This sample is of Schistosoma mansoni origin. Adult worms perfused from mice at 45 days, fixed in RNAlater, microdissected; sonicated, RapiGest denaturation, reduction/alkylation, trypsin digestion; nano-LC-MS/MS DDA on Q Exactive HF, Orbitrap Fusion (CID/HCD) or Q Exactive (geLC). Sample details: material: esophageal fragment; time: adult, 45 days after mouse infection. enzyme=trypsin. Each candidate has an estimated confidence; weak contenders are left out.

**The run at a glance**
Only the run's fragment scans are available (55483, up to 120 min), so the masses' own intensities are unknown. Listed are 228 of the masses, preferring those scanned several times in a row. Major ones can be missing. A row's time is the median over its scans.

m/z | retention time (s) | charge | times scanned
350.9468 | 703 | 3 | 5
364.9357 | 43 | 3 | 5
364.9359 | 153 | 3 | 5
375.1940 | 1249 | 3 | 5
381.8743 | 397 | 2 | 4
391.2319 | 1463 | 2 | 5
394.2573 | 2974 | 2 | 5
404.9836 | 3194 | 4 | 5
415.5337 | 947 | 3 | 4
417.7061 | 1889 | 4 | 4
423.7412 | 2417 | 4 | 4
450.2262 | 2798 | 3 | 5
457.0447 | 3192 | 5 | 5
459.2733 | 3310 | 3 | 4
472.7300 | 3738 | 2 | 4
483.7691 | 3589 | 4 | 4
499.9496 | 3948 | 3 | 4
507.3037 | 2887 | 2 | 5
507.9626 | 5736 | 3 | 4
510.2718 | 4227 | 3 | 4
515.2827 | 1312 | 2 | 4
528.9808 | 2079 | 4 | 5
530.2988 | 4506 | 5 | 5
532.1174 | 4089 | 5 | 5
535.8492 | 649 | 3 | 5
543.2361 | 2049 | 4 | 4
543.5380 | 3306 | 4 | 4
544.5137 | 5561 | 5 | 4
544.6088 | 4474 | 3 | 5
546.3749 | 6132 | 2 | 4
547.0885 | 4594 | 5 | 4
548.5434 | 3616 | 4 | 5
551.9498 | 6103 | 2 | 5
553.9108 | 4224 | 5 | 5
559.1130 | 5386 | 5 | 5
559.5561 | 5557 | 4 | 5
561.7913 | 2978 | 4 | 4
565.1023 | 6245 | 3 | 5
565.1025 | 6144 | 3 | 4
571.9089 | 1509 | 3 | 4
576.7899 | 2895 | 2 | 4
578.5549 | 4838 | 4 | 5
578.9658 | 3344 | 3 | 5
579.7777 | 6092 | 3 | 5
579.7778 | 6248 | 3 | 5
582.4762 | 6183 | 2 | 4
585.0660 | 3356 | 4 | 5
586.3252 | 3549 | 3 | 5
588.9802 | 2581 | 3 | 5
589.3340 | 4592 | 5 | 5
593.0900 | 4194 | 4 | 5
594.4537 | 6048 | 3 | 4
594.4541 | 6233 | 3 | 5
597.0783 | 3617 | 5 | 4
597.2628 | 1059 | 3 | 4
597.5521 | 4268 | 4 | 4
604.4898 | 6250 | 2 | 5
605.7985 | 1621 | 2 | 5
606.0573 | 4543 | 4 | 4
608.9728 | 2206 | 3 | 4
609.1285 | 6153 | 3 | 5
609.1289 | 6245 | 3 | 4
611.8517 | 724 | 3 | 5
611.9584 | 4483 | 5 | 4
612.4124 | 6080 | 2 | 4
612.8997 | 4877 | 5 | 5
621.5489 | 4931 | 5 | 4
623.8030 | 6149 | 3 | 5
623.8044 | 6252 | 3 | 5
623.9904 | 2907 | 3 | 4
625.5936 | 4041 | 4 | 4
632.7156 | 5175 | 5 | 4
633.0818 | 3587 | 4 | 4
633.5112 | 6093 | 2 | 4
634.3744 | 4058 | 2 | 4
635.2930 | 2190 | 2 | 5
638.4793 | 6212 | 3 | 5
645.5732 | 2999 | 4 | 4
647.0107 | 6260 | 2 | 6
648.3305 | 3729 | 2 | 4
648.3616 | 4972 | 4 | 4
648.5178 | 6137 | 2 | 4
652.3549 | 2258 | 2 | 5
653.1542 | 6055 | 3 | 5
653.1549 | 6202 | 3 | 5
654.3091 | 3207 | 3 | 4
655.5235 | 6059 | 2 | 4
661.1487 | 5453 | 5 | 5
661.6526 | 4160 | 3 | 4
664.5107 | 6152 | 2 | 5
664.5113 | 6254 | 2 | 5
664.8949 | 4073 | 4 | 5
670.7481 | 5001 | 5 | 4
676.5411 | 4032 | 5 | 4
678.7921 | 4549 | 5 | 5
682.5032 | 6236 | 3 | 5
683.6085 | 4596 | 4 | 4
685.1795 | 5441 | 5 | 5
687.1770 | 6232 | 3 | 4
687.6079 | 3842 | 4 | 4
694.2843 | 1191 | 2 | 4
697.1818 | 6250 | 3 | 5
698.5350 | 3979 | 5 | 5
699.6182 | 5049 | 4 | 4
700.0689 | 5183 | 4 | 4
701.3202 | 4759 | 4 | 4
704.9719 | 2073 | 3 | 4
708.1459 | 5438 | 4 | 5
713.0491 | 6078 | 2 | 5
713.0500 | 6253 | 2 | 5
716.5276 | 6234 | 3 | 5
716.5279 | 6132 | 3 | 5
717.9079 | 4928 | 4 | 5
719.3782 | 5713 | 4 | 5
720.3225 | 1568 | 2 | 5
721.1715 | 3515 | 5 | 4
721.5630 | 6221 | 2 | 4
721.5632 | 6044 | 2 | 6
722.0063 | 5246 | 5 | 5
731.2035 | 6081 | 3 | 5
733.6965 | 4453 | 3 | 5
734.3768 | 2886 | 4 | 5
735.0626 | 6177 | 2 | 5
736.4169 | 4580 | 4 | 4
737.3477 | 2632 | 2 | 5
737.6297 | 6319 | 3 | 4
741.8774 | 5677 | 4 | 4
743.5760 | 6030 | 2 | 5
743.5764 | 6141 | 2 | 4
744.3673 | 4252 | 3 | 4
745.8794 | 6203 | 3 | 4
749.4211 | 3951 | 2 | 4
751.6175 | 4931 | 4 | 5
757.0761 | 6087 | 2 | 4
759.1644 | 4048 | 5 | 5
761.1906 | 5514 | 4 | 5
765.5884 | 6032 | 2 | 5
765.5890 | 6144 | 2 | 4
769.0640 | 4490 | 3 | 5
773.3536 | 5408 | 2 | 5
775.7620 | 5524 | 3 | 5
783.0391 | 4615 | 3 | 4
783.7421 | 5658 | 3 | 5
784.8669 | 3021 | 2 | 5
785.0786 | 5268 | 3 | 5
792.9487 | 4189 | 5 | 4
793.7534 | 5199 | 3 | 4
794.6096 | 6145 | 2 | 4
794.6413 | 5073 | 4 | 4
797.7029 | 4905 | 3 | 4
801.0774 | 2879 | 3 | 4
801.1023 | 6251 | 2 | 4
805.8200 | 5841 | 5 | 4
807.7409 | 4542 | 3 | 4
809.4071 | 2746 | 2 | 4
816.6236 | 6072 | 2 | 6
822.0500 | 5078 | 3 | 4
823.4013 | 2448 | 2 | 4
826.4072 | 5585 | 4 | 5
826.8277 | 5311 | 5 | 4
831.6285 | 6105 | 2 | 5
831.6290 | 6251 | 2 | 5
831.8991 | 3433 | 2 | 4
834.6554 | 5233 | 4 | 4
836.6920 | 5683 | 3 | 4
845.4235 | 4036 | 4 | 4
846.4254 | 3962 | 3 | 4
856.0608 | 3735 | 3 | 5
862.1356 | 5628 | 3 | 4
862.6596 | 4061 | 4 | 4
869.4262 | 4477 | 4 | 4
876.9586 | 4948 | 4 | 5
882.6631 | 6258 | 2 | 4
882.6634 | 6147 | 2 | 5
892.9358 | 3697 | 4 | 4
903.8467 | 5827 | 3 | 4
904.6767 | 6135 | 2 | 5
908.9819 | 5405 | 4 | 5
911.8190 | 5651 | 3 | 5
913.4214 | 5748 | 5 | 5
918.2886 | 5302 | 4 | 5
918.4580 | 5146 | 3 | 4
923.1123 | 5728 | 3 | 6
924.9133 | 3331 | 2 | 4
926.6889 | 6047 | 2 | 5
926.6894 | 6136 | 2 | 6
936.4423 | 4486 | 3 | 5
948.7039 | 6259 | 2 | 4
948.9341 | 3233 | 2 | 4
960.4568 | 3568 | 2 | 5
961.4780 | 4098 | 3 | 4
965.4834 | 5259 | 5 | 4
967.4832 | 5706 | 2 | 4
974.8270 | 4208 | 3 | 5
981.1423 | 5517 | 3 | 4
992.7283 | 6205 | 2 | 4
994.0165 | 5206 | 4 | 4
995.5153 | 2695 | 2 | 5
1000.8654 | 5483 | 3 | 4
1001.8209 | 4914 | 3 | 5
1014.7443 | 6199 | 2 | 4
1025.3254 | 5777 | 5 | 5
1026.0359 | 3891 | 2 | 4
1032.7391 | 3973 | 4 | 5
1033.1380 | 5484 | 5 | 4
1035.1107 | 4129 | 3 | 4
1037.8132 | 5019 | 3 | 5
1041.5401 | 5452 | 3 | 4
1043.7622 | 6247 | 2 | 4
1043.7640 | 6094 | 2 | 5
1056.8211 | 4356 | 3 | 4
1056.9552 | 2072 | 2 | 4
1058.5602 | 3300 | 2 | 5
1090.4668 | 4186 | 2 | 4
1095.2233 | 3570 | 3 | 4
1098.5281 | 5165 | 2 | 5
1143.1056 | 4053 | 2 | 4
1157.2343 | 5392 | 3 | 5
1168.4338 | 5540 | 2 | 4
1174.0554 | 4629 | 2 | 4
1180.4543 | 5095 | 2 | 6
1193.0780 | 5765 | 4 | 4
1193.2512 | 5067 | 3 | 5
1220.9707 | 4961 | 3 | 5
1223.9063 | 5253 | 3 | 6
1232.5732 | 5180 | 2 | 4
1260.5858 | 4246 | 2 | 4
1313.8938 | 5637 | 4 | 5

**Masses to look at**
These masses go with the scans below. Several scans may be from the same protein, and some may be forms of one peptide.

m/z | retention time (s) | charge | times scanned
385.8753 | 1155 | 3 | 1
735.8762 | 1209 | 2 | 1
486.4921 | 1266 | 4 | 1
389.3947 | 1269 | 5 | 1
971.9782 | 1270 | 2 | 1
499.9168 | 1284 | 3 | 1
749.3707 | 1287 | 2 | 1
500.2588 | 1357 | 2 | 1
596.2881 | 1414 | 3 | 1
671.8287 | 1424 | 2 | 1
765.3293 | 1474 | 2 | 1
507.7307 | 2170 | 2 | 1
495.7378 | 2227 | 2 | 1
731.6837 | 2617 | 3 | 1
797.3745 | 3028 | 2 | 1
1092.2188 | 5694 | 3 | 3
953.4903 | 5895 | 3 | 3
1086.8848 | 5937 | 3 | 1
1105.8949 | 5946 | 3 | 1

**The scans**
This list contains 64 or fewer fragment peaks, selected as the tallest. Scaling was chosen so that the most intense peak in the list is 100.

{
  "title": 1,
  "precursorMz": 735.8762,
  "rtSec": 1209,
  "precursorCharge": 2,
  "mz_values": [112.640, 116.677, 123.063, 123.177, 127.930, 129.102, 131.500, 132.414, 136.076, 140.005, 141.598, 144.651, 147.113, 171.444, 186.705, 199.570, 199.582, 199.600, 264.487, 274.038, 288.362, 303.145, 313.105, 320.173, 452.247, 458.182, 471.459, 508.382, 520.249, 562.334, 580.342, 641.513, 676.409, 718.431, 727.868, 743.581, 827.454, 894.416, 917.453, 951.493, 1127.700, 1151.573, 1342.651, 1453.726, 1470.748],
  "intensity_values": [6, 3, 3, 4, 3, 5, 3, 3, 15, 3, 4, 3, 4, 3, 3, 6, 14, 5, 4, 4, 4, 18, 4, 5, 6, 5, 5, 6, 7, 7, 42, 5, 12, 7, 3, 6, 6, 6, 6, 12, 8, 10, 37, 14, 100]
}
Fragment assignments:
| m/z | ion |
|---|---|
| 147.113 | y1 +K |
| 951.493 | y8 |
| 1151.573 | y10 +AE |
| 320.173 | b2 +YR |
| 520.249 | b4 +AE |
| 129.102 | y1-18 |
| 303.145 | b2-17 |
| 1470.748 | parent |
| 136.076 | immonium Y |
Assignment: YRAEYSVGNQRK, fair

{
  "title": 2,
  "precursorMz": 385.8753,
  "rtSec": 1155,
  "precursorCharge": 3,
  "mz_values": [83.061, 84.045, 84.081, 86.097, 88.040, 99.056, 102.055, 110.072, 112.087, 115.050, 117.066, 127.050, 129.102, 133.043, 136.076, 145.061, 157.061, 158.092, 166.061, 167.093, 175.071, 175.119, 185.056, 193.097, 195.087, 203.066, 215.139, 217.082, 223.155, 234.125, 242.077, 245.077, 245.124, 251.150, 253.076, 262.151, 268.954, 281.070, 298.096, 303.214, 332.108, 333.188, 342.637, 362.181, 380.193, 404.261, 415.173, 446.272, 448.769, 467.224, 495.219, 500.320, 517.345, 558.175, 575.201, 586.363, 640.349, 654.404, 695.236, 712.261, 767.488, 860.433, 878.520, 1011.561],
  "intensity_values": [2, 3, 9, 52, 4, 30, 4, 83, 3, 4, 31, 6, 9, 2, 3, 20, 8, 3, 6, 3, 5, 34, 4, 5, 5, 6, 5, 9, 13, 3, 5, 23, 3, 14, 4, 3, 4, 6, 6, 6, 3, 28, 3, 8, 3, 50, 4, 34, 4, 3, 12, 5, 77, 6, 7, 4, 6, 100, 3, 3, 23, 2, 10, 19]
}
Fragment assignments:
| m/z | ion |
|---|---|
| 175.119 | y1 +R |
| 303.214 | y2 +K |
| 404.261 | y3 +T |
| 517.345 | y4 +I |
| 654.404 | y5 +H |
| 767.488 | y6 +I |
| 448.769 | y7^2 +E |
| 1011.561 | y8 +D |
| 145.061 | b2 +GS |
| 158.092 | y1-17 |
| 500.320 | y4-17 |
| 878.520 | y7-18 |
| 127.050 | b2-18 |
| 242.077 | b3-18 |
| 117.066 | a2 |
| 175.071 | internal SD-28 |
| 185.056 | internal SD-18 |
| 203.066 | internal SD |
| 215.139 | internal IT |
| 217.082 | internal DE-28 |
| 223.155 | internal IH-28 |
| 245.077 | internal DE |
| 251.150 | internal IH |
| 332.108 | internal SDE |
| 362.181 | internal EIH-18 |
| 380.193 | internal EIH |
| 495.219 | internal DEIH |
| 84.045 | immonium E-18 |
| 84.081 | immonium K-17 |
| 86.097 | immonium L/I |
| 88.040 | immonium D |
| 102.055 | immonium E |
| 110.072 | immonium H |
| 112.087 | immonium R-17 |
Assignment: GSDEIHITKR, firm
Likely co-fragmented peptide: C[+57.0215]HGYGHIASR, 3+, precursor 386.51. Ions: y2 262.151, b2 298.096, y3 333.188, y4 446.272, b5 575.201, y6 640.349, b6 712.261, y8 860.433

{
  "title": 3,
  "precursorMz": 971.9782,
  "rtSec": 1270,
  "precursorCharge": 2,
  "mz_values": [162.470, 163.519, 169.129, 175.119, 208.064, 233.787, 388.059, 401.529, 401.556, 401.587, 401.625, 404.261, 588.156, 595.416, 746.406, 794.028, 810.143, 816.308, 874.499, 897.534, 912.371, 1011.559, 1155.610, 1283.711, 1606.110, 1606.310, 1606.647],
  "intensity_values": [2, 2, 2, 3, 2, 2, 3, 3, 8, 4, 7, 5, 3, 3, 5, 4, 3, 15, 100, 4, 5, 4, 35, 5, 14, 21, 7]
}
Against scan 2, the neutral mass is about 787.34 Da heavier. Shared peaks include scan 2's y1, y3 and y8.
Fragment assignments:
| m/z | ion |
|---|---|
| 175.119 | y1 +R |
| 404.261 | y3 +TK |
| 1011.559 | y8 |
| 1155.610 | y10 +GS |
| 1283.711 | y11 +K |
Assignment: ESQDEAKGSDEIHITKR, good

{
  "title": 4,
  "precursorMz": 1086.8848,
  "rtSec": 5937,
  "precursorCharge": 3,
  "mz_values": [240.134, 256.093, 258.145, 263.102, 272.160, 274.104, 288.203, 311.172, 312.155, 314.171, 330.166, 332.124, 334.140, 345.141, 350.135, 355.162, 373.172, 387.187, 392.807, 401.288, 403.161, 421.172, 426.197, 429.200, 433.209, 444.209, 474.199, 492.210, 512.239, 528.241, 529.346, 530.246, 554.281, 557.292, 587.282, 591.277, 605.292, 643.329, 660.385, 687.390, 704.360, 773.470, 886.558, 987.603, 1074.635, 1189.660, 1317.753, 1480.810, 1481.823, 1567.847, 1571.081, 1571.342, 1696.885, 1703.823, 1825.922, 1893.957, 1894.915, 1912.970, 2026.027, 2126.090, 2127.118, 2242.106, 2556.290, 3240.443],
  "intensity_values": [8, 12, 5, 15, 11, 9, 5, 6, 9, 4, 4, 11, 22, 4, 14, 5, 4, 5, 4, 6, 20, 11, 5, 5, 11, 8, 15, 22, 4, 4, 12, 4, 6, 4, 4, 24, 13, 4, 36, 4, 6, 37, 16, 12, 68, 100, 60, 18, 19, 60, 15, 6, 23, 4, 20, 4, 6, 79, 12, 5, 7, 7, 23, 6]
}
Fragment assignments:
| m/z | ion |
|---|---|
| 288.203 | y2 +LR |
| 401.288 | y3 +L |
| 529.346 | y4 +Q |
| 660.385 | y5 +M |
| 773.470 | y6 +I |
| 886.558 | y7 +I |
| 987.603 | y8 +T |
| 1074.635 | y9 +S |
| 1189.660 | y10 +D |
| 1317.753 | y11 +K |
| 1480.810 | y12 +Y |
| 1567.847 | y13 +S |
| 1696.885 | y14 +E |
| 1825.922 | y15 +E |
| 1912.970 | y16 +S |
| 2026.027 | y17 +L |
| 2127.118 | y18 +T |
| 2242.106 | y19 +D |
| 433.209 | b4 |
| 591.277 | b6 +SA |
| 704.360 | b7 +I |
| 256.093 | internal DSA-18 |
| 263.102 | internal FD |
| 272.160 | internal SAI |
| 274.104 | internal DSA |
| 312.155 | internal LDT-18 |
| 314.171 | internal IAE |
| 330.166 | internal LDT |
| 332.124 | internal FDS-18 |
| 334.140 | internal AFD |
| 350.135 | internal FDS |
| 387.187 | internal DSAI |
| 421.172 | internal AFDS |
| 429.200 | internal AELD |
| 1481.823 | y12 M+1 |
Assignment: VAFDSAIAELDTLSEESYKDSTIIMQLLR, firm

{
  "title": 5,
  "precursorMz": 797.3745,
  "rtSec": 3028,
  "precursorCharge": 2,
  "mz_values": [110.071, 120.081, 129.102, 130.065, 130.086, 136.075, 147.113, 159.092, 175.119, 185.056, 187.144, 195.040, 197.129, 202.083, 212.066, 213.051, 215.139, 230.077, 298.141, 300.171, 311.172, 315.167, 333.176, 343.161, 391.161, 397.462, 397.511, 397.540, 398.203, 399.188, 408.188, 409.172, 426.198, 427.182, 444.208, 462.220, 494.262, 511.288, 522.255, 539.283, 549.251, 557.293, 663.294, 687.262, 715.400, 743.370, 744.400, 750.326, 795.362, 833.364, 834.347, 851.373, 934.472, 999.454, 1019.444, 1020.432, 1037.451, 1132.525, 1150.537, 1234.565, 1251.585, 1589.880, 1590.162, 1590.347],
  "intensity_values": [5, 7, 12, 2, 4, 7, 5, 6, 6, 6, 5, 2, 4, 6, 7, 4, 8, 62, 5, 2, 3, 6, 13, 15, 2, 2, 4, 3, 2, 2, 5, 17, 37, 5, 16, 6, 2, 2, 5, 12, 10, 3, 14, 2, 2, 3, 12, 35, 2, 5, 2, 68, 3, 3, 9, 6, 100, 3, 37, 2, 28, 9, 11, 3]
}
Fragment assignments:
| m/z | ion |
|---|---|
| 147.113 | y1 +K |
| 333.176 | y3 +GE |
| 462.220 | y4 +E |
| 549.251 | y5 +S |
| 663.294 | y6 +N |
| 750.326 | y7 +S |
| 851.373 | y8 +T |
| 1037.451 | y9 +W |
| 1150.537 | y10 +L |
| 1251.585 | y11 +T |
| 230.077 | b2 +DN |
| 343.161 | b3 +L |
| 444.208 | b4 +T |
| 557.293 | b5 +L |
| 743.370 | b6 +W |
| 1132.525 | b10 |
| 129.102 | y1-18 |
| 130.086 | y1-17 |
| 833.364 | y8-18 |
| 834.347 | y8-17 |
| 1019.444 | y9-18 |
| 1020.432 | y9-17 |
| 1234.565 | y11-17 |
| 212.066 | b2-18 |
| 213.051 | b2-17 |
| 427.182 | b4-17 |
| 539.283 | b5-18 |
| 202.083 | a2 |
| 315.167 | a3 |
| 187.144 | internal LT-28 |
| 197.129 | internal LT-18 |
| 215.139 | internal LT |
| 300.171 | internal LW |
| 159.092 | immonium W |
Assignment: DNLTLWTSNSEGEK, firm

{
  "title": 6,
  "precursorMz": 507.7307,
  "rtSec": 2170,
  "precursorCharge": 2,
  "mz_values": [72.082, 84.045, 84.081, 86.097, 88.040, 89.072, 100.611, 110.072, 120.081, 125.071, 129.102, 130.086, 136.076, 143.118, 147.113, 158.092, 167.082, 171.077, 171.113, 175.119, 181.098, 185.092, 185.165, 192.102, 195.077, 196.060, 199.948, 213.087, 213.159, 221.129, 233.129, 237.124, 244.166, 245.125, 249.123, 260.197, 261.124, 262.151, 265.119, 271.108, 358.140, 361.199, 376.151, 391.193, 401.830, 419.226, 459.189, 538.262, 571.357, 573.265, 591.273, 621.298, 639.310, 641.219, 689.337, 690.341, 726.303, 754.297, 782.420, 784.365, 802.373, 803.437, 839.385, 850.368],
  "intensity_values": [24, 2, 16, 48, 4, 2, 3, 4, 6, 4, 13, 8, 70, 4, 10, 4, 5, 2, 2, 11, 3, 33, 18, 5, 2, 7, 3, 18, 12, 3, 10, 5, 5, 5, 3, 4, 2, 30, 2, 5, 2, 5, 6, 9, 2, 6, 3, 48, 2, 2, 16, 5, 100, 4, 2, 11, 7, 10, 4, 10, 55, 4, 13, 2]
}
Fragment assignments:
| m/z | ion |
|---|---|
| 175.119 | y1 +R |
| 262.151 | y2 +S |
| 391.193 | y3 +E |
| 538.262 | y4 +F |
| 639.310 | y5 +T |
| 802.373 | y6 +Y |
| 213.087 | b2 +DP |
| 376.151 | b3 +Y |
| 158.092 | y1-17 |
| 245.125 | y2-17 |
| 261.124 | y4-17^2 |
| 621.298 | y5-18 |
| 784.365 | y6-18 |
| 195.077 | b2-18 |
| 358.140 | b3-18 |
| 459.189 | b4-18 |
| 88.040 | a1 |
| 185.092 | a2 |
| 221.129 | internal TF-28 |
| 237.124 | internal YT-28 |
| 249.123 | internal TF |
| 265.119 | internal YT |
| 84.045 | immonium E-18 |
| 120.081 | immonium F |
| 136.076 | immonium Y |
Assignment: DPYTFESR, firm

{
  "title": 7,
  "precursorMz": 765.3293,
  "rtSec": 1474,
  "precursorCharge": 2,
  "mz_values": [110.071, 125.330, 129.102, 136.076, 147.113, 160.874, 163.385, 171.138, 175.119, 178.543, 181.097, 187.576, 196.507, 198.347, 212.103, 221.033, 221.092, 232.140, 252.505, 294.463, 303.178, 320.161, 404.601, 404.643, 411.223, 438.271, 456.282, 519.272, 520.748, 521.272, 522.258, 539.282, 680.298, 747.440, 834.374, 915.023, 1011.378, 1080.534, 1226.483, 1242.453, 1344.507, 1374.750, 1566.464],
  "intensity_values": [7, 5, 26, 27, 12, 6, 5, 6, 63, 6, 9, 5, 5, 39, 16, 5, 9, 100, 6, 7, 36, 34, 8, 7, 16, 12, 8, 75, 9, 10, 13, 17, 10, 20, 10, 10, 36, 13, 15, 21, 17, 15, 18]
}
Fragment assignments:
| m/z | ion |
|---|---|
| 175.119 | y1 +R |
| 519.272 | y4 +C[+57.0215]AI |
| 834.374 | y7 +EAD |
| 1011.378 | b8 |
| 1242.453 | b10 +C[+57.0215]A |
| 136.076 | immonium Y |
Assignment: YC[+57.0215]TDREADC[+57.0215]AIR, good

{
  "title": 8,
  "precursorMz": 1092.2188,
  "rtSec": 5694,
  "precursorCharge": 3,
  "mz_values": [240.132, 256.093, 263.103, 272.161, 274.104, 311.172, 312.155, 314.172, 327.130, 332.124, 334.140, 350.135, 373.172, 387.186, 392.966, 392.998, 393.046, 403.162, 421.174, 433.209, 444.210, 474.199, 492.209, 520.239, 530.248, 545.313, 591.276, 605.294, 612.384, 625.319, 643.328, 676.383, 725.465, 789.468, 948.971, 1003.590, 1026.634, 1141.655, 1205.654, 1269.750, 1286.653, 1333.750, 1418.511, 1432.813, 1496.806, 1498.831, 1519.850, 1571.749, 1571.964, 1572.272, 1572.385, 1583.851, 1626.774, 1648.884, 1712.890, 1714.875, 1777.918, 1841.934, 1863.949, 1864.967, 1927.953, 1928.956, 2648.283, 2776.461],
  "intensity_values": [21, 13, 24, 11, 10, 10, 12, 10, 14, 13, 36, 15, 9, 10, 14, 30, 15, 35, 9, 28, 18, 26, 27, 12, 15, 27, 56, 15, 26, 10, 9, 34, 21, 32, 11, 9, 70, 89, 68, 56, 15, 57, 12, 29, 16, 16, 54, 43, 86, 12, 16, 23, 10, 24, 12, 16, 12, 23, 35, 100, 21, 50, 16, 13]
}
Compared with scan 4, this peptide measures about 16.00 Da heavier. Recurring here: that scan's b4 and b6. Moved by the same mass: that scan's y5 to 676.383, y6 to 789.468, y8 to 1003.590, y10 to 1205.654, y11 to 1333.750.
Fragment assignments:
| m/z | ion |
|---|---|
| 676.383 | y5 |
| 789.468 | y6 +I |
| 1003.590 | y8 +TI |
| 1205.654 | y10 +DS |
| 1333.750 | y11 +K |
| 1496.806 | y12 +Y |
| 1583.851 | y13 +S |
| 1712.890 | y14 +E |
| 1841.934 | y15 +E |
| 1928.956 | y16 +S |
| 433.209 | b4 |
| 520.239 | b5 +S |
| 591.276 | b6 +A |
| 612.384 | y5-64 |
| 725.465 | y6-64 |
| 1026.634 | y9-64 |
| 1141.655 | y10-64 |
| 1269.750 | y11-64 |
| 1432.813 | y12-64 |
| 1519.850 | y13-64 |
| 1648.884 | y14-64 |
| 1864.967 | y16-64 |
| 256.093 | internal DSA-18 |
| 272.161 | internal SAI |
| 274.104 | internal DSA |
| 314.172 | internal IAE |
| 332.124 | internal FDS-18 |
| 334.140 | internal AFD |
| 350.135 | internal FDS |
| 387.186 | internal DSAI |
| 421.174 | internal AFDS |
Assignment: VAFDSAIAELDTLSEESYKDSTIIM[+15.9949]QLLR, good

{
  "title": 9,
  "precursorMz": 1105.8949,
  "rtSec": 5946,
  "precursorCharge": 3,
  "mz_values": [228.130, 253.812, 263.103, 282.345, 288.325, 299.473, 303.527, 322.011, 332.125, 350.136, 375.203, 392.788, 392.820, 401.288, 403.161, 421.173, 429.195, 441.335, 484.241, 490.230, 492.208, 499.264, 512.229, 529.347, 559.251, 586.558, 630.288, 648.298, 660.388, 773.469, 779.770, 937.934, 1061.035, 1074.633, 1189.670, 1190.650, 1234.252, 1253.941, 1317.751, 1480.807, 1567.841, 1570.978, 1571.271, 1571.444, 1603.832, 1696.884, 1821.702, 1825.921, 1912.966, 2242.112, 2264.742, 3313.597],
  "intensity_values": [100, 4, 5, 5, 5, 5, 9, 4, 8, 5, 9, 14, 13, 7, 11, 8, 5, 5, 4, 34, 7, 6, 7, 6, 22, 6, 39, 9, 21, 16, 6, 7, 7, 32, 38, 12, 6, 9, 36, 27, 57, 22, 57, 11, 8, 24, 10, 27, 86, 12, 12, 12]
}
Compared with scan 4, the neutral mass is about 57.03 Da heavier. The peaks in common include scan 4's y10, y11, y12, y13, y14, y15, y16 and y19. Shifted by that mass: scan 4's b4 to 490.230, b6 to 648.298.
Fragment assignments:
| m/z | ion |
|---|---|
| 401.288 | y3 +LLR |
| 529.347 | y4 +Q |
| 660.388 | y5 +M |
| 773.469 | y6 +I |
| 1074.633 | y9 +STI |
| 1189.670 | y10 +D |
| 1317.751 | y11 +K |
| 1480.807 | y12 +Y |
| 1567.841 | y13 +S |
| 1696.884 | y14 +E |
| 1825.921 | y15 +E |
| 1912.966 | y16 +S |
| 2242.112 | y19 +DTL |
| 375.203 | b3 +[+57.0215]-VAF |
| 490.230 | b4 +D |
| 648.298 | b6 +SA |
| 1571.271 | b28^2 |
| 559.251 | b5-18 |
| 630.288 | b6-18 |
| 263.103 | internal FD |
| 332.125 | internal FDS-18 |
| 350.136 | internal FDS |
| 421.173 | internal AFDS |
| 429.195 | internal AELD |
Assignment: [+57.0215]-VAFDSAIAELDTLSEESYKDSTIIMQLLR, fair

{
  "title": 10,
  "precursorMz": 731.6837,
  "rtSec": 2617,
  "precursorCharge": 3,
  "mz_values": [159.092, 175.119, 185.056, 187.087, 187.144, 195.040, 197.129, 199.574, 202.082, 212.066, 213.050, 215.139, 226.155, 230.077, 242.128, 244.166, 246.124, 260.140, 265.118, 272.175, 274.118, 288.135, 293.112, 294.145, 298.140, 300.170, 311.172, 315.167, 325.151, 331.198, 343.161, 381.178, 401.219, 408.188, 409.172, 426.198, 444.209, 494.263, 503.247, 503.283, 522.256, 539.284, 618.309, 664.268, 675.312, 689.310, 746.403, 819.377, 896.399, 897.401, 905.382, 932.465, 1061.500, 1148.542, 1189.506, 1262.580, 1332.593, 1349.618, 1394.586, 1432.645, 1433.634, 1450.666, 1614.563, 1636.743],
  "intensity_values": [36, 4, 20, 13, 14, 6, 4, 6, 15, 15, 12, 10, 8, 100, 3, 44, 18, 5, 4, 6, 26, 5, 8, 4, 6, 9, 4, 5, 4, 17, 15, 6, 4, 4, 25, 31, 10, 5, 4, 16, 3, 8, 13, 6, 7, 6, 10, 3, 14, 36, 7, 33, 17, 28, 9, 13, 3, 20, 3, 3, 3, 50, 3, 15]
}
Relative to scan 5, the neutral mass is about 599.29 Da heavier. The peaks in common include scan 5's b2, b3 and b4. Shifted by that mass: scan 5's y1 to 746.403 (y7 here), y3 to 932.465 (y9 here), y5 to 1148.542 (y11 here), y6 to 1262.580 (y12 here), y7 to 1349.618 (y13 here).
Fragment assignments:
| m/z | ion |
|---|---|
| 244.166 | y2 +PK |
| 331.198 | y3 +S |
| 503.283 | y5 +TA |
| 618.309 | y6 +D |
| 746.403 | y7 +K |
| 932.465 | y9 +GE |
| 1148.542 | y11 +SE |
| 1262.580 | y12 +N |
| 1349.618 | y13 +S |
| 675.312 | y13^2 |
| 1450.666 | y14 +T |
| 1636.743 | y15 +W |
| 230.077 | b2 +DN |
| 343.161 | b3 +L |
| 444.209 | b4 +T |
| 896.399 | b16^2 |
| 226.155 | y2-18 |
| 522.256 | y10-18^2 |
| 1332.593 | y13-17 |
| 1432.645 | y14-18 |
| 1433.634 | y14-17 |
| 212.066 | b2-18 |
| 213.050 | b2-17 |
| 325.151 | b3-18 |
| 426.198 | b4-18 |
| 539.284 | b5-18 |
| 202.082 | a2 |
| 315.167 | a3 |
| 187.144 | internal LT-28 |
| 197.129 | internal LT-18 |
| 215.139 | internal LT |
| 260.140 | internal WT-28 |
| 272.175 | internal LW-28 |
| 288.135 | internal WT |
| 300.170 | internal LW |
| 401.219 | internal TLW |
| 159.092 | immonium W |
Assignment: DNLTLWTSNSEGEKDTASPK, firm

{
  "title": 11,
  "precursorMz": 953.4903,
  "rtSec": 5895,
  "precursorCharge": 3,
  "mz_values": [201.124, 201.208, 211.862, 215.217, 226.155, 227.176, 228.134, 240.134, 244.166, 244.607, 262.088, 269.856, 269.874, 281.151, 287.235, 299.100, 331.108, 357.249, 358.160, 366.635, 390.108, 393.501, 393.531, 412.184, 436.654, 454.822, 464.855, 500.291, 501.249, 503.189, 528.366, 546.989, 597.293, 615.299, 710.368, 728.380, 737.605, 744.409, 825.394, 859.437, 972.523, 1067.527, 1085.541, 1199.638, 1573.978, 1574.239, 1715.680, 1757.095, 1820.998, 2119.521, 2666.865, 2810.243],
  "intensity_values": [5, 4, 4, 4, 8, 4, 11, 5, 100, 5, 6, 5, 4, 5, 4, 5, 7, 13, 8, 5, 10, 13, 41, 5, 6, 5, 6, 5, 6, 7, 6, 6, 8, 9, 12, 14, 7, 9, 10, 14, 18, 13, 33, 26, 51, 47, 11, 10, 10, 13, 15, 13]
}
Fragment assignments:
| m/z | ion |
|---|---|
| 244.166 | y2 +PK |
| 357.249 | y3 +L |
| 744.409 | y6 +NC[+57.0215]L |
| 859.437 | y7 +D |
| 972.523 | y8 +L |
| 1199.638 | y10 +NL |
| 358.160 | b3 +EVE |
| 615.299 | b5 +KE |
| 728.380 | b6 +L |
| 1085.541 | b9 +DEI |
| 226.155 | y2-18 |
| 597.293 | b5-18 |
| 710.368 | b6-18 |
| 825.394 | b7-18 |
| 1067.527 | b9-18 |
| 201.124 | a2 |
| 227.176 | internal IL |
| 228.134 | internal LN |
| 262.088 | internal C[+57.0215]T |
| 390.108 | internal DNC[+57.0215] |
| 501.249 | internal NC[+57.0215]LL |
| 503.189 | internal LDNC[+57.0215] |
Assignment: EVEKELDEIC[+57.0215]TSILNLLDNC[+57.0215]LLPK, good

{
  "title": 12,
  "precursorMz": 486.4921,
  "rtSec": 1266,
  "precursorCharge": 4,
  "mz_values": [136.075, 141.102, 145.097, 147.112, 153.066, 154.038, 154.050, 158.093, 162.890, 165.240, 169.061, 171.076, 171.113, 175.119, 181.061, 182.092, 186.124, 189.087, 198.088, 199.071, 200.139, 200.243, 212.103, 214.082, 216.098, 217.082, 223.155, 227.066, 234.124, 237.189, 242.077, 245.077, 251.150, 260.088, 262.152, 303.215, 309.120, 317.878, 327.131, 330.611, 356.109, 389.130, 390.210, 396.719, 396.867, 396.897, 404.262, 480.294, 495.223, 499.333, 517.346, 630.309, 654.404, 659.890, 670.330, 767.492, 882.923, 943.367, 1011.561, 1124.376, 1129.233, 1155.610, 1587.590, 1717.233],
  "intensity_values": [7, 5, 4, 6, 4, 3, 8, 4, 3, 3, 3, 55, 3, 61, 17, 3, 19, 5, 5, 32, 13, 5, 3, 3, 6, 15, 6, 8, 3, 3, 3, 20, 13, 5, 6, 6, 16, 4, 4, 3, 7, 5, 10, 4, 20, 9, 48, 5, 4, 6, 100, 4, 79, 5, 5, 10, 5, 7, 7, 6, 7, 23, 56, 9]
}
Same neutral mass as scan 3, at another charge and at about the same time. Shared peaks include scan 3's y1, y3, y8 and y10.
Fragment assignments:
| m/z | ion |
|---|---|
| 175.119 | y1 +R |
| 303.215 | y2 +K |
| 404.262 | y3 +T |
| 517.346 | y4 +I |
| 654.404 | y5 +H |
| 767.492 | y6 +I |
| 1011.561 | y8 +DE |
| 1155.610 | y10 +GS |
| 217.082 | b2 +ES |
| 158.093 | y1-17 |
| 499.333 | y4-18 |
| 199.071 | b2-18 |
| 327.131 | b3-18 |
| 189.087 | a2 |
| 186.124 | internal KG |
| 198.088 | internal SQ-18 |
| 200.139 | internal AK |
| 216.098 | internal SQ |
| 223.155 | internal IH-28 |
| 227.066 | internal DE-18 |
| 242.077 | internal GSD-18 |
| 245.077 | internal DE |
| 251.150 | internal IH |
| 260.088 | internal GSD |
| 389.130 | internal GSDE |
| 480.294 | internal HITK |
| 495.223 | internal DEIH |
Assignment: ESQDEAKGSDEIHITKR, firm

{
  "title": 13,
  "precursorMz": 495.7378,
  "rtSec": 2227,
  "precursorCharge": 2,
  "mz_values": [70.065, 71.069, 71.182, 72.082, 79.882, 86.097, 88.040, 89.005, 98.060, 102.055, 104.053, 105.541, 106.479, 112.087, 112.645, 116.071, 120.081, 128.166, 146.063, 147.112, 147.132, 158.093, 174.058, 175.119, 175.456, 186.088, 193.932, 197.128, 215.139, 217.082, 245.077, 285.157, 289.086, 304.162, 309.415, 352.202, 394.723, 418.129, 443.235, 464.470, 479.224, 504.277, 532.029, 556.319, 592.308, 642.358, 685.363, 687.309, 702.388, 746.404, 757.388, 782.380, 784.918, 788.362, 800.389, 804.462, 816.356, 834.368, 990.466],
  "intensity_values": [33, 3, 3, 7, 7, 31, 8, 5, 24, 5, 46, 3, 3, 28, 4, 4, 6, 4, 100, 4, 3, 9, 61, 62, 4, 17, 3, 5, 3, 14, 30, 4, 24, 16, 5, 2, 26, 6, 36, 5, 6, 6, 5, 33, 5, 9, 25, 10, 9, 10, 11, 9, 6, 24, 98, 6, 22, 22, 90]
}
Fragment assignments:
| m/z | ion |
|---|---|
| 175.119 | y1 +R |
| 304.162 | y2 +E |
| 702.388 | y5 +ELR |
| 174.058 | b1 +[+42.0106]-M |
| 289.086 | b2 +D |
| 418.129 | b3 +E |
| 687.309 | b5 +LR |
| 816.356 | b6 +E |
| 158.093 | y1-17 |
| 443.235 | y3-17 |
| 556.319 | y4-17 |
| 685.363 | y5-17 |
| 800.389 | y6-17 |
| 146.063 | a1 |
| 788.362 | a6 |
| 990.466 | parent |
| 217.082 | internal DE-28 |
| 245.077 | internal DE |
| 86.097 | immonium L/I |
| 88.040 | immonium D |
| 102.055 | immonium E |
| 104.053 | immonium M |
| 112.087 | immonium R-17 |
Assignment: [+42.0106]-MDELRER, firm

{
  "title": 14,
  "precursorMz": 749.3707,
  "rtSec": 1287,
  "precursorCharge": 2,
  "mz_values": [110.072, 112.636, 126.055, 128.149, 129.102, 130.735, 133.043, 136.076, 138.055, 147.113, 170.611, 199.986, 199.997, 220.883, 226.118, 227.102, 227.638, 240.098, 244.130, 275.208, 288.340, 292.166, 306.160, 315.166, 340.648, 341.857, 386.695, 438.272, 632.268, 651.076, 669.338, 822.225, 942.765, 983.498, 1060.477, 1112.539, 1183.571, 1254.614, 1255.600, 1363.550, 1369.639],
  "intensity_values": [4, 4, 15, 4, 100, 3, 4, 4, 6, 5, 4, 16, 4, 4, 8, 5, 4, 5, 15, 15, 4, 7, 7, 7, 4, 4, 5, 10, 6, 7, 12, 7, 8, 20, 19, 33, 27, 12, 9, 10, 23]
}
Fragment assignments:
| m/z | ion |
|---|---|
| 147.113 | y1 +K |
| 275.208 | y2 +K |
| 438.272 | y3 +Y |
| 669.338 | y5 +C[+57.0215]A |
| 983.498 | y8 +NSL |
| 1112.539 | y9 +E |
| 1183.571 | y10 +A |
| 1254.614 | y11 +A |
| 1369.639 | y12 +D |
| 244.130 | b2 +KD |
| 315.166 | b3 +A |
| 1060.477 | b10 |
| 129.102 | y1-18 |
| 226.118 | b2-18 |
| 227.102 | b2-17 |
| 292.166 | internal YK |
| 133.043 | immonium C(cam) |
| 136.076 | immonium Y |
Assignment: KDAAENSLC[+57.0215]AYKK, firm

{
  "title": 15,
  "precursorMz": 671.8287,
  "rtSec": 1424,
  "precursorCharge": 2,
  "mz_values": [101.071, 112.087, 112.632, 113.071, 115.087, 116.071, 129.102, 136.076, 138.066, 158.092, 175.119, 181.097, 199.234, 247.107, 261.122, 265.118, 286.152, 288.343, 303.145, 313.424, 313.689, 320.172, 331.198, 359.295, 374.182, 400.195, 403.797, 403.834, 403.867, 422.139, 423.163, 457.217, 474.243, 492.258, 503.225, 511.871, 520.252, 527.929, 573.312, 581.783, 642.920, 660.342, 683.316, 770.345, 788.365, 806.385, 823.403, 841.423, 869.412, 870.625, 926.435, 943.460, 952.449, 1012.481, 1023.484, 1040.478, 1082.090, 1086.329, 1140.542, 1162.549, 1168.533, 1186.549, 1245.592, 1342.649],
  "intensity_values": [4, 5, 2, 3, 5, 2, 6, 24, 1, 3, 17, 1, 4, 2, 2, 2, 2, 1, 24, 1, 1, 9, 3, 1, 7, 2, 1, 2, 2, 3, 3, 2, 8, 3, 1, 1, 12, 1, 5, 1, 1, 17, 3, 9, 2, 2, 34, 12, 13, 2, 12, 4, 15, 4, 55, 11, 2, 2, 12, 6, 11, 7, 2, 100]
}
Fragment assignments:
| m/z | ion |
|---|---|
| 175.119 | y1 +R |
| 474.243 | y4 +GNQ |
| 573.312 | y5 +V |
| 660.342 | y6 +S |
| 823.403 | y7 +Y |
| 952.449 | y8 +E |
| 1023.484 | y9 +A |
| 320.172 | b2 +YR |
| 520.252 | b4 +AE |
| 683.316 | b5 +Y |
| 770.345 | b6 +S |
| 869.412 | b7 +V |
| 926.435 | b8 +G |
| 1040.478 | b9 +N |
| 1168.533 | b10 +Q |
| 158.092 | y1-17 |
| 286.152 | y2-17 |
| 400.195 | y3-17 |
| 457.217 | y4-17 |
| 806.385 | y7-17 |
| 1162.549 | y10-17 |
| 581.783 | y10-17^2 |
| 303.145 | b2-17 |
| 374.182 | b3-17 |
| 503.225 | b4-17 |
| 492.258 | a4 |
| 841.423 | a7 |
| 1012.481 | a9 |
| 1140.542 | a10 |
| 1342.649 | parent |
| 101.071 | immonium Q |
| 112.087 | immonium R-17 |
| 136.076 | immonium Y |
Assignment: YRAEYSVGNQR, firm

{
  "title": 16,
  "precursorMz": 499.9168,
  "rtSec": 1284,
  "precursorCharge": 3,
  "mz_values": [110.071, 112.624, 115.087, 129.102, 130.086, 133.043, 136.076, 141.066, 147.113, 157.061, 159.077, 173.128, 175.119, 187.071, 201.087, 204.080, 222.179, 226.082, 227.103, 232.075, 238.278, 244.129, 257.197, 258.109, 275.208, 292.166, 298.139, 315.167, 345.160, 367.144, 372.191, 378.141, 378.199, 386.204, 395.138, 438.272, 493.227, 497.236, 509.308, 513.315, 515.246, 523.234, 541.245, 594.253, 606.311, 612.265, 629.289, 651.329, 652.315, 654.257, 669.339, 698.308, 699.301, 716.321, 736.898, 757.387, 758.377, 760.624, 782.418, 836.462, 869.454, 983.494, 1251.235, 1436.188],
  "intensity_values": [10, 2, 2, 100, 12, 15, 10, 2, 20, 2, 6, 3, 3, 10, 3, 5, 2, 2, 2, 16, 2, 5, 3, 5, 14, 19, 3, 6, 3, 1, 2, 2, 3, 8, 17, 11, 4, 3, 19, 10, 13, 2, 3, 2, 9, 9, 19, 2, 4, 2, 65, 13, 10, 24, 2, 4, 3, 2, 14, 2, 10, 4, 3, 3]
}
Same neutral mass as scan 14, at another charge and at about the same time. Recurring here: scan 14's b2, b3, y1, y2, y3, y5 and y8.
Fragment assignments:
| m/z | ion |
|---|---|
| 147.113 | y1 +K |
| 275.208 | y2 +K |
| 438.272 | y3 +Y |
| 509.308 | y4 +A |
| 669.339 | y5 +C[+57.0215] |
| 782.418 | y6 +L |
| 869.454 | y7 +S |
| 983.494 | y8 +N |
| 244.129 | b2 +KD |
| 315.167 | b3 +A |
| 386.204 | b4 +A |
| 515.246 | b5 +E |
| 629.289 | b6 +N |
| 716.321 | b7 +S |
| 612.265 | b11^2 |
| 129.102 | y1-18 |
| 130.086 | y1-17 |
| 257.197 | y2-18 |
| 652.315 | y5-17 |
| 227.103 | b2-17 |
| 298.139 | b3-17 |
| 497.236 | b5-18 |
| 698.308 | b7-18 |
| 699.301 | b7-17 |
| 159.077 | internal DA-28 |
| 187.071 | internal DA |
| 201.087 | internal AE |
| 204.080 | internal C[+57.0215]A-28 |
| 232.075 | internal C[+57.0215]A |
| 258.109 | internal DAA |
| 292.166 | internal YK |
| 345.160 | internal LC[+57.0215]A |
| 395.138 | internal C[+57.0215]AY |
| 523.234 | internal C[+57.0215]AYK |
| 133.043 | immonium C(cam) |
| 136.076 | immonium Y |
Assignment: KDAAENSLC[+57.0215]AYKK, firm

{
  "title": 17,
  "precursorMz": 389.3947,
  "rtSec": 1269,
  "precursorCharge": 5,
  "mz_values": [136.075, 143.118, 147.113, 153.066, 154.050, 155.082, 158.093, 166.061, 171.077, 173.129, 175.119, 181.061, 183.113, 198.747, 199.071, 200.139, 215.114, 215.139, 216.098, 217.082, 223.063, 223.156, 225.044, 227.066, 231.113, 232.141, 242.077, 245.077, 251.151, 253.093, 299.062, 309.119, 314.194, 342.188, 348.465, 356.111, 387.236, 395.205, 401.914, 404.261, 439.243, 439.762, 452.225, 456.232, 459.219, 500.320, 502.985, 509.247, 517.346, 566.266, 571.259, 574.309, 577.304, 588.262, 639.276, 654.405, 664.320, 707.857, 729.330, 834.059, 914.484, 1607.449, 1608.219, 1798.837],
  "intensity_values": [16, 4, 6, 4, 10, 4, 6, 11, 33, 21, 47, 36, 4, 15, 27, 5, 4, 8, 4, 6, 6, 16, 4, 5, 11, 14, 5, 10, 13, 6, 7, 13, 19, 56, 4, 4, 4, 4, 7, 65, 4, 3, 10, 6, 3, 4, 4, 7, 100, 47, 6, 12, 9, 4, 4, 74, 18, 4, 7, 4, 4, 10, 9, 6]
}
The same neutral mass as scan 12, at another charge and at about the same time. Recurring here: scan 12's b2, y1, y3, y4 and y5.
Fragment assignments:
| m/z | ion |
|---|---|
| 175.119 | y1 +R |
| 404.261 | y3 +TK |
| 517.346 | y4 +I |
| 654.405 | y5 +H |
| 217.082 | b2 +ES |
| 158.093 | y1-17 |
| 387.236 | y3-17 |
| 500.320 | y4-17 |
| 439.762 | y7-18^2 |
| 199.071 | b2-18 |
Assignment: ESQDEAKGSDEIHITKR, good

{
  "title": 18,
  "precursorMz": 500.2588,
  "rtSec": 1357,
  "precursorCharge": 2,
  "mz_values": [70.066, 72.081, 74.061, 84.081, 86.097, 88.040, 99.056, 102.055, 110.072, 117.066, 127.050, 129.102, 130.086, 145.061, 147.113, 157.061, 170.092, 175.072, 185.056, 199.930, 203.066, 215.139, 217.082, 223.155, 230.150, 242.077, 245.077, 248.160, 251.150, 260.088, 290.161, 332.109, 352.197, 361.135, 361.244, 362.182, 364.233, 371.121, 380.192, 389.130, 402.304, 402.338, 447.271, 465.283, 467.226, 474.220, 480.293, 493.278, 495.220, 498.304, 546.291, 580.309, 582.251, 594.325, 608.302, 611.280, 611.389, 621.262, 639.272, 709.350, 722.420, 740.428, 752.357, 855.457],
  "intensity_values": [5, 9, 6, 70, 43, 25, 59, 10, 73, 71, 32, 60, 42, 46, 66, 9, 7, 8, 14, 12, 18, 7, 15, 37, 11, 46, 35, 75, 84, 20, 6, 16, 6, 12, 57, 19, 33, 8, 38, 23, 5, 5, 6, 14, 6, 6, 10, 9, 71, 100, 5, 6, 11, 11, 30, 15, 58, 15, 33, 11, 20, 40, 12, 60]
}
Compared with scan 2, this peptide measures about 156.10 Da lighter. Recurring here: that scan's b2. Moved by the same mass: scan 2's y2 to 147.113 (y1 here), y3 to 248.160 (y2 here), y4 to 361.244 (y3 here), y5 to 498.304 (y4 here), y6 to 611.389 (y5 here).
Fragment assignments:
| m/z | ion |
|---|---|
| 147.113 | y1 +K |
| 248.160 | y2 +T |
| 361.244 | y3 +I |
| 498.304 | y4 +H |
| 611.389 | y5 +I |
| 740.428 | y6 +E |
| 855.457 | y7 +D |
| 145.061 | b2 +GS |
| 260.088 | b3 +D |
| 389.130 | b4 +E |
| 639.272 | b6 +IH |
| 752.357 | b7 +I |
| 129.102 | y1-18 |
| 130.086 | y1-17 |
| 230.150 | y2-18 |
| 480.293 | y4-18 |
| 722.420 | y6-18 |
| 127.050 | b2-18 |
| 242.077 | b3-18 |
| 371.121 | b4-18 |
| 621.262 | b6-18 |
| 117.066 | a2 |
| 361.135 | a4 |
| 611.280 | a6 |
| 175.072 | internal SD-28 |
| 185.056 | internal SD-18 |
| 203.066 | internal SD |
| 215.139 | internal IT |
| 217.082 | internal DE-28 |
| 223.155 | internal IH-28 |
| 245.077 | internal DE |
| 251.150 | internal IH |
| 332.109 | internal SDE |
| 352.197 | internal HIT |
| 362.182 | internal EIH-18 |
| 364.233 | internal IHI |
| 380.192 | internal EIH |
| 465.283 | internal IHIT |
| 493.278 | internal EIHI |
| 495.220 | internal DEIH |
| 74.061 | immonium T |
| 84.081 | immonium K-17 |
| 86.097 | immonium L/I |
| 88.040 | immonium D |
| 102.055 | immonium E |
| 110.072 | immonium H |
Assignment: GSDEIHITK, firm

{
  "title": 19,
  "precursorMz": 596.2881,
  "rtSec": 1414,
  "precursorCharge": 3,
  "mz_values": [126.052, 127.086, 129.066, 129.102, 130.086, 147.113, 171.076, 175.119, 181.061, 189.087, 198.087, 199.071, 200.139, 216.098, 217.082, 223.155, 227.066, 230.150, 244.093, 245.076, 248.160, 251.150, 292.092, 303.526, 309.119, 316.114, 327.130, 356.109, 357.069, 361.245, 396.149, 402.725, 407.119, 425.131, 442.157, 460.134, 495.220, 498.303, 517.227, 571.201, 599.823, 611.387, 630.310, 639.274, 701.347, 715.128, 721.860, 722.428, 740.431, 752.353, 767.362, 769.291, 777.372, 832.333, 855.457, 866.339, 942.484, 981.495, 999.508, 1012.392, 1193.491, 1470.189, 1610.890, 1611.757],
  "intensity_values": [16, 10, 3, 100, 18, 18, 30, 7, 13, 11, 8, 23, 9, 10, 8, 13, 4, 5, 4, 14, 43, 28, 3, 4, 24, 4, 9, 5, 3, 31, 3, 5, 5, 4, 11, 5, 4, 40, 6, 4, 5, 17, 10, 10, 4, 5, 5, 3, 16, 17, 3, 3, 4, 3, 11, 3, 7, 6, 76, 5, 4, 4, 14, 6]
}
Against scan 17, this peptide measures about 156.09 Da lighter. Shared peaks include scan 17's b2. Moved by the same mass: scan 17's y3 to 248.160 (y2 here), y4 to 361.245 (y3 here), y5 to 498.303 (y4 here).
Fragment assignments:
| m/z | ion |
|---|---|
| 147.113 | y1 +K |
| 248.160 | y2 +T |
| 361.245 | y3 +I |
| 498.303 | y4 +H |
| 611.387 | y5 +I |
| 740.431 | y6 +E |
| 855.457 | y7 +D |
| 942.484 | y8 +S |
| 999.508 | y9 +G |
| 599.823 | y11^2 +AK |
| 721.860 | y13^2 +DE |
| 217.082 | b2 +ES |
| 129.102 | y1-18 |
| 130.086 | y1-17 |
| 230.150 | y2-18 |
| 981.495 | y9-18 |
| 777.372 | y14-17^2 |
| 199.071 | b2-18 |
| 327.130 | b3-18 |
| 442.157 | b4-18 |
| 571.201 | b5-18 |
| 189.087 | a2 |
| 198.087 | internal SQ-18 |
| 200.139 | internal AK |
| 216.098 | internal SQ |
| 223.155 | internal IH-28 |
| 227.066 | internal DE-18 |
| 244.093 | internal QD |
| 245.076 | internal DE |
| 251.150 | internal IH |
| 316.114 | internal DEA |
| 495.220 | internal DEIH |
Assignment: ESQDEAKGSDEIHITK, firm

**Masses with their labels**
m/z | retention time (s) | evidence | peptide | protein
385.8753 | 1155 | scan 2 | GSDEIHITKR | 14-3-3 epsilon 2 (Q95W36)
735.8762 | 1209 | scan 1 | YRAEYSVGNQRK (uncertain) | 14-3-3 epsilon 2 (Q95W36), if the peptide is right
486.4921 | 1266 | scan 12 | ESQDEAKGSDEIHITKR | 14-3-3 epsilon 2 (Q95W36)
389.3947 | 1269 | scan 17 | ESQDEAKGSDEIHITKR | 14-3-3 epsilon 2 (Q95W36)
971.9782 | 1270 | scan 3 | ESQDEAKGSDEIHITKR | 14-3-3 epsilon 2 (Q95W36)
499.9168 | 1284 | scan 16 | KDAAENSLC[+57.0215]AYKK | 14-3-3 epsilon 2 (Q95W36)
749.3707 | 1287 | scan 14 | KDAAENSLC[+57.0215]AYKK | 14-3-3 epsilon 2 (Q95W36)
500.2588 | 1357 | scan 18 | GSDEIHITK | 14-3-3 epsilon 2 (Q95W36)
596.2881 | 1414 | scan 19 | ESQDEAKGSDEIHITK | 14-3-3 epsilon 2 (Q95W36)
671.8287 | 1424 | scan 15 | YRAEYSVGNQR | 14-3-3 epsilon 2 (Q95W36)
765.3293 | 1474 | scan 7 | YC[+57.0215]TDREADC[+57.0215]AIR | Putative serine/arginine rich splicing factor (G4VBT2)
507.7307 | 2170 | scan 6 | DPYTFESR | Putative serine/arginine rich splicing factor (G4VBT2)
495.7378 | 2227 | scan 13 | [+42.0106]-MDELRER | 14-3-3 epsilon 2 (Q95W36)
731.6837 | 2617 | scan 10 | DNLTLWTSNSEGEKDTASPK | 14-3-3 epsilon 2 (Q95W36)
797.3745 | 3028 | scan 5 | DNLTLWTSNSEGEK | 14-3-3 epsilon 2 (Q95W36)
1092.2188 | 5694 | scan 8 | VAFDSAIAELDTLSEESYKDSTIIM[+15.9949]QLLR | 14-3-3 epsilon 2 (Q95W36)
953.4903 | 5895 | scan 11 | EVEKELDEIC[+57.0215]TSILNLLDNC[+57.0215]LLPK | 14-3-3 epsilon 2 (Q95W36)
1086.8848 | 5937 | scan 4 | VAFDSAIAELDTLSEESYKDSTIIMQLLR | 14-3-3 epsilon 2 (Q95W36)
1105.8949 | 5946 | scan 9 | [+57.0215]-VAFDSAIAELDTLSEESYKDSTIIMQLLR (uncertain) | 14-3-3 epsilon 2 (Q95W36), if the peptide is right

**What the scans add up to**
- Scans 2, 3, 4, 5, 8, 10, 11, 12, 13, 14, 15, 16, 17, 18 and 19: 11 peptides of 14-3-3 epsilon 2 (Q95W36). These scans cover residues 1-7, 69-85, 89-112, 132-155 and 197-245 of its 249 residues. Scans 1 and 9 may belong here too.
- Scans 6 and 7: 2 peptides of Putative serine/arginine rich splicing factor (G4VBT2). These scans cover residues 49-56 and 63-74 of its 151 residues.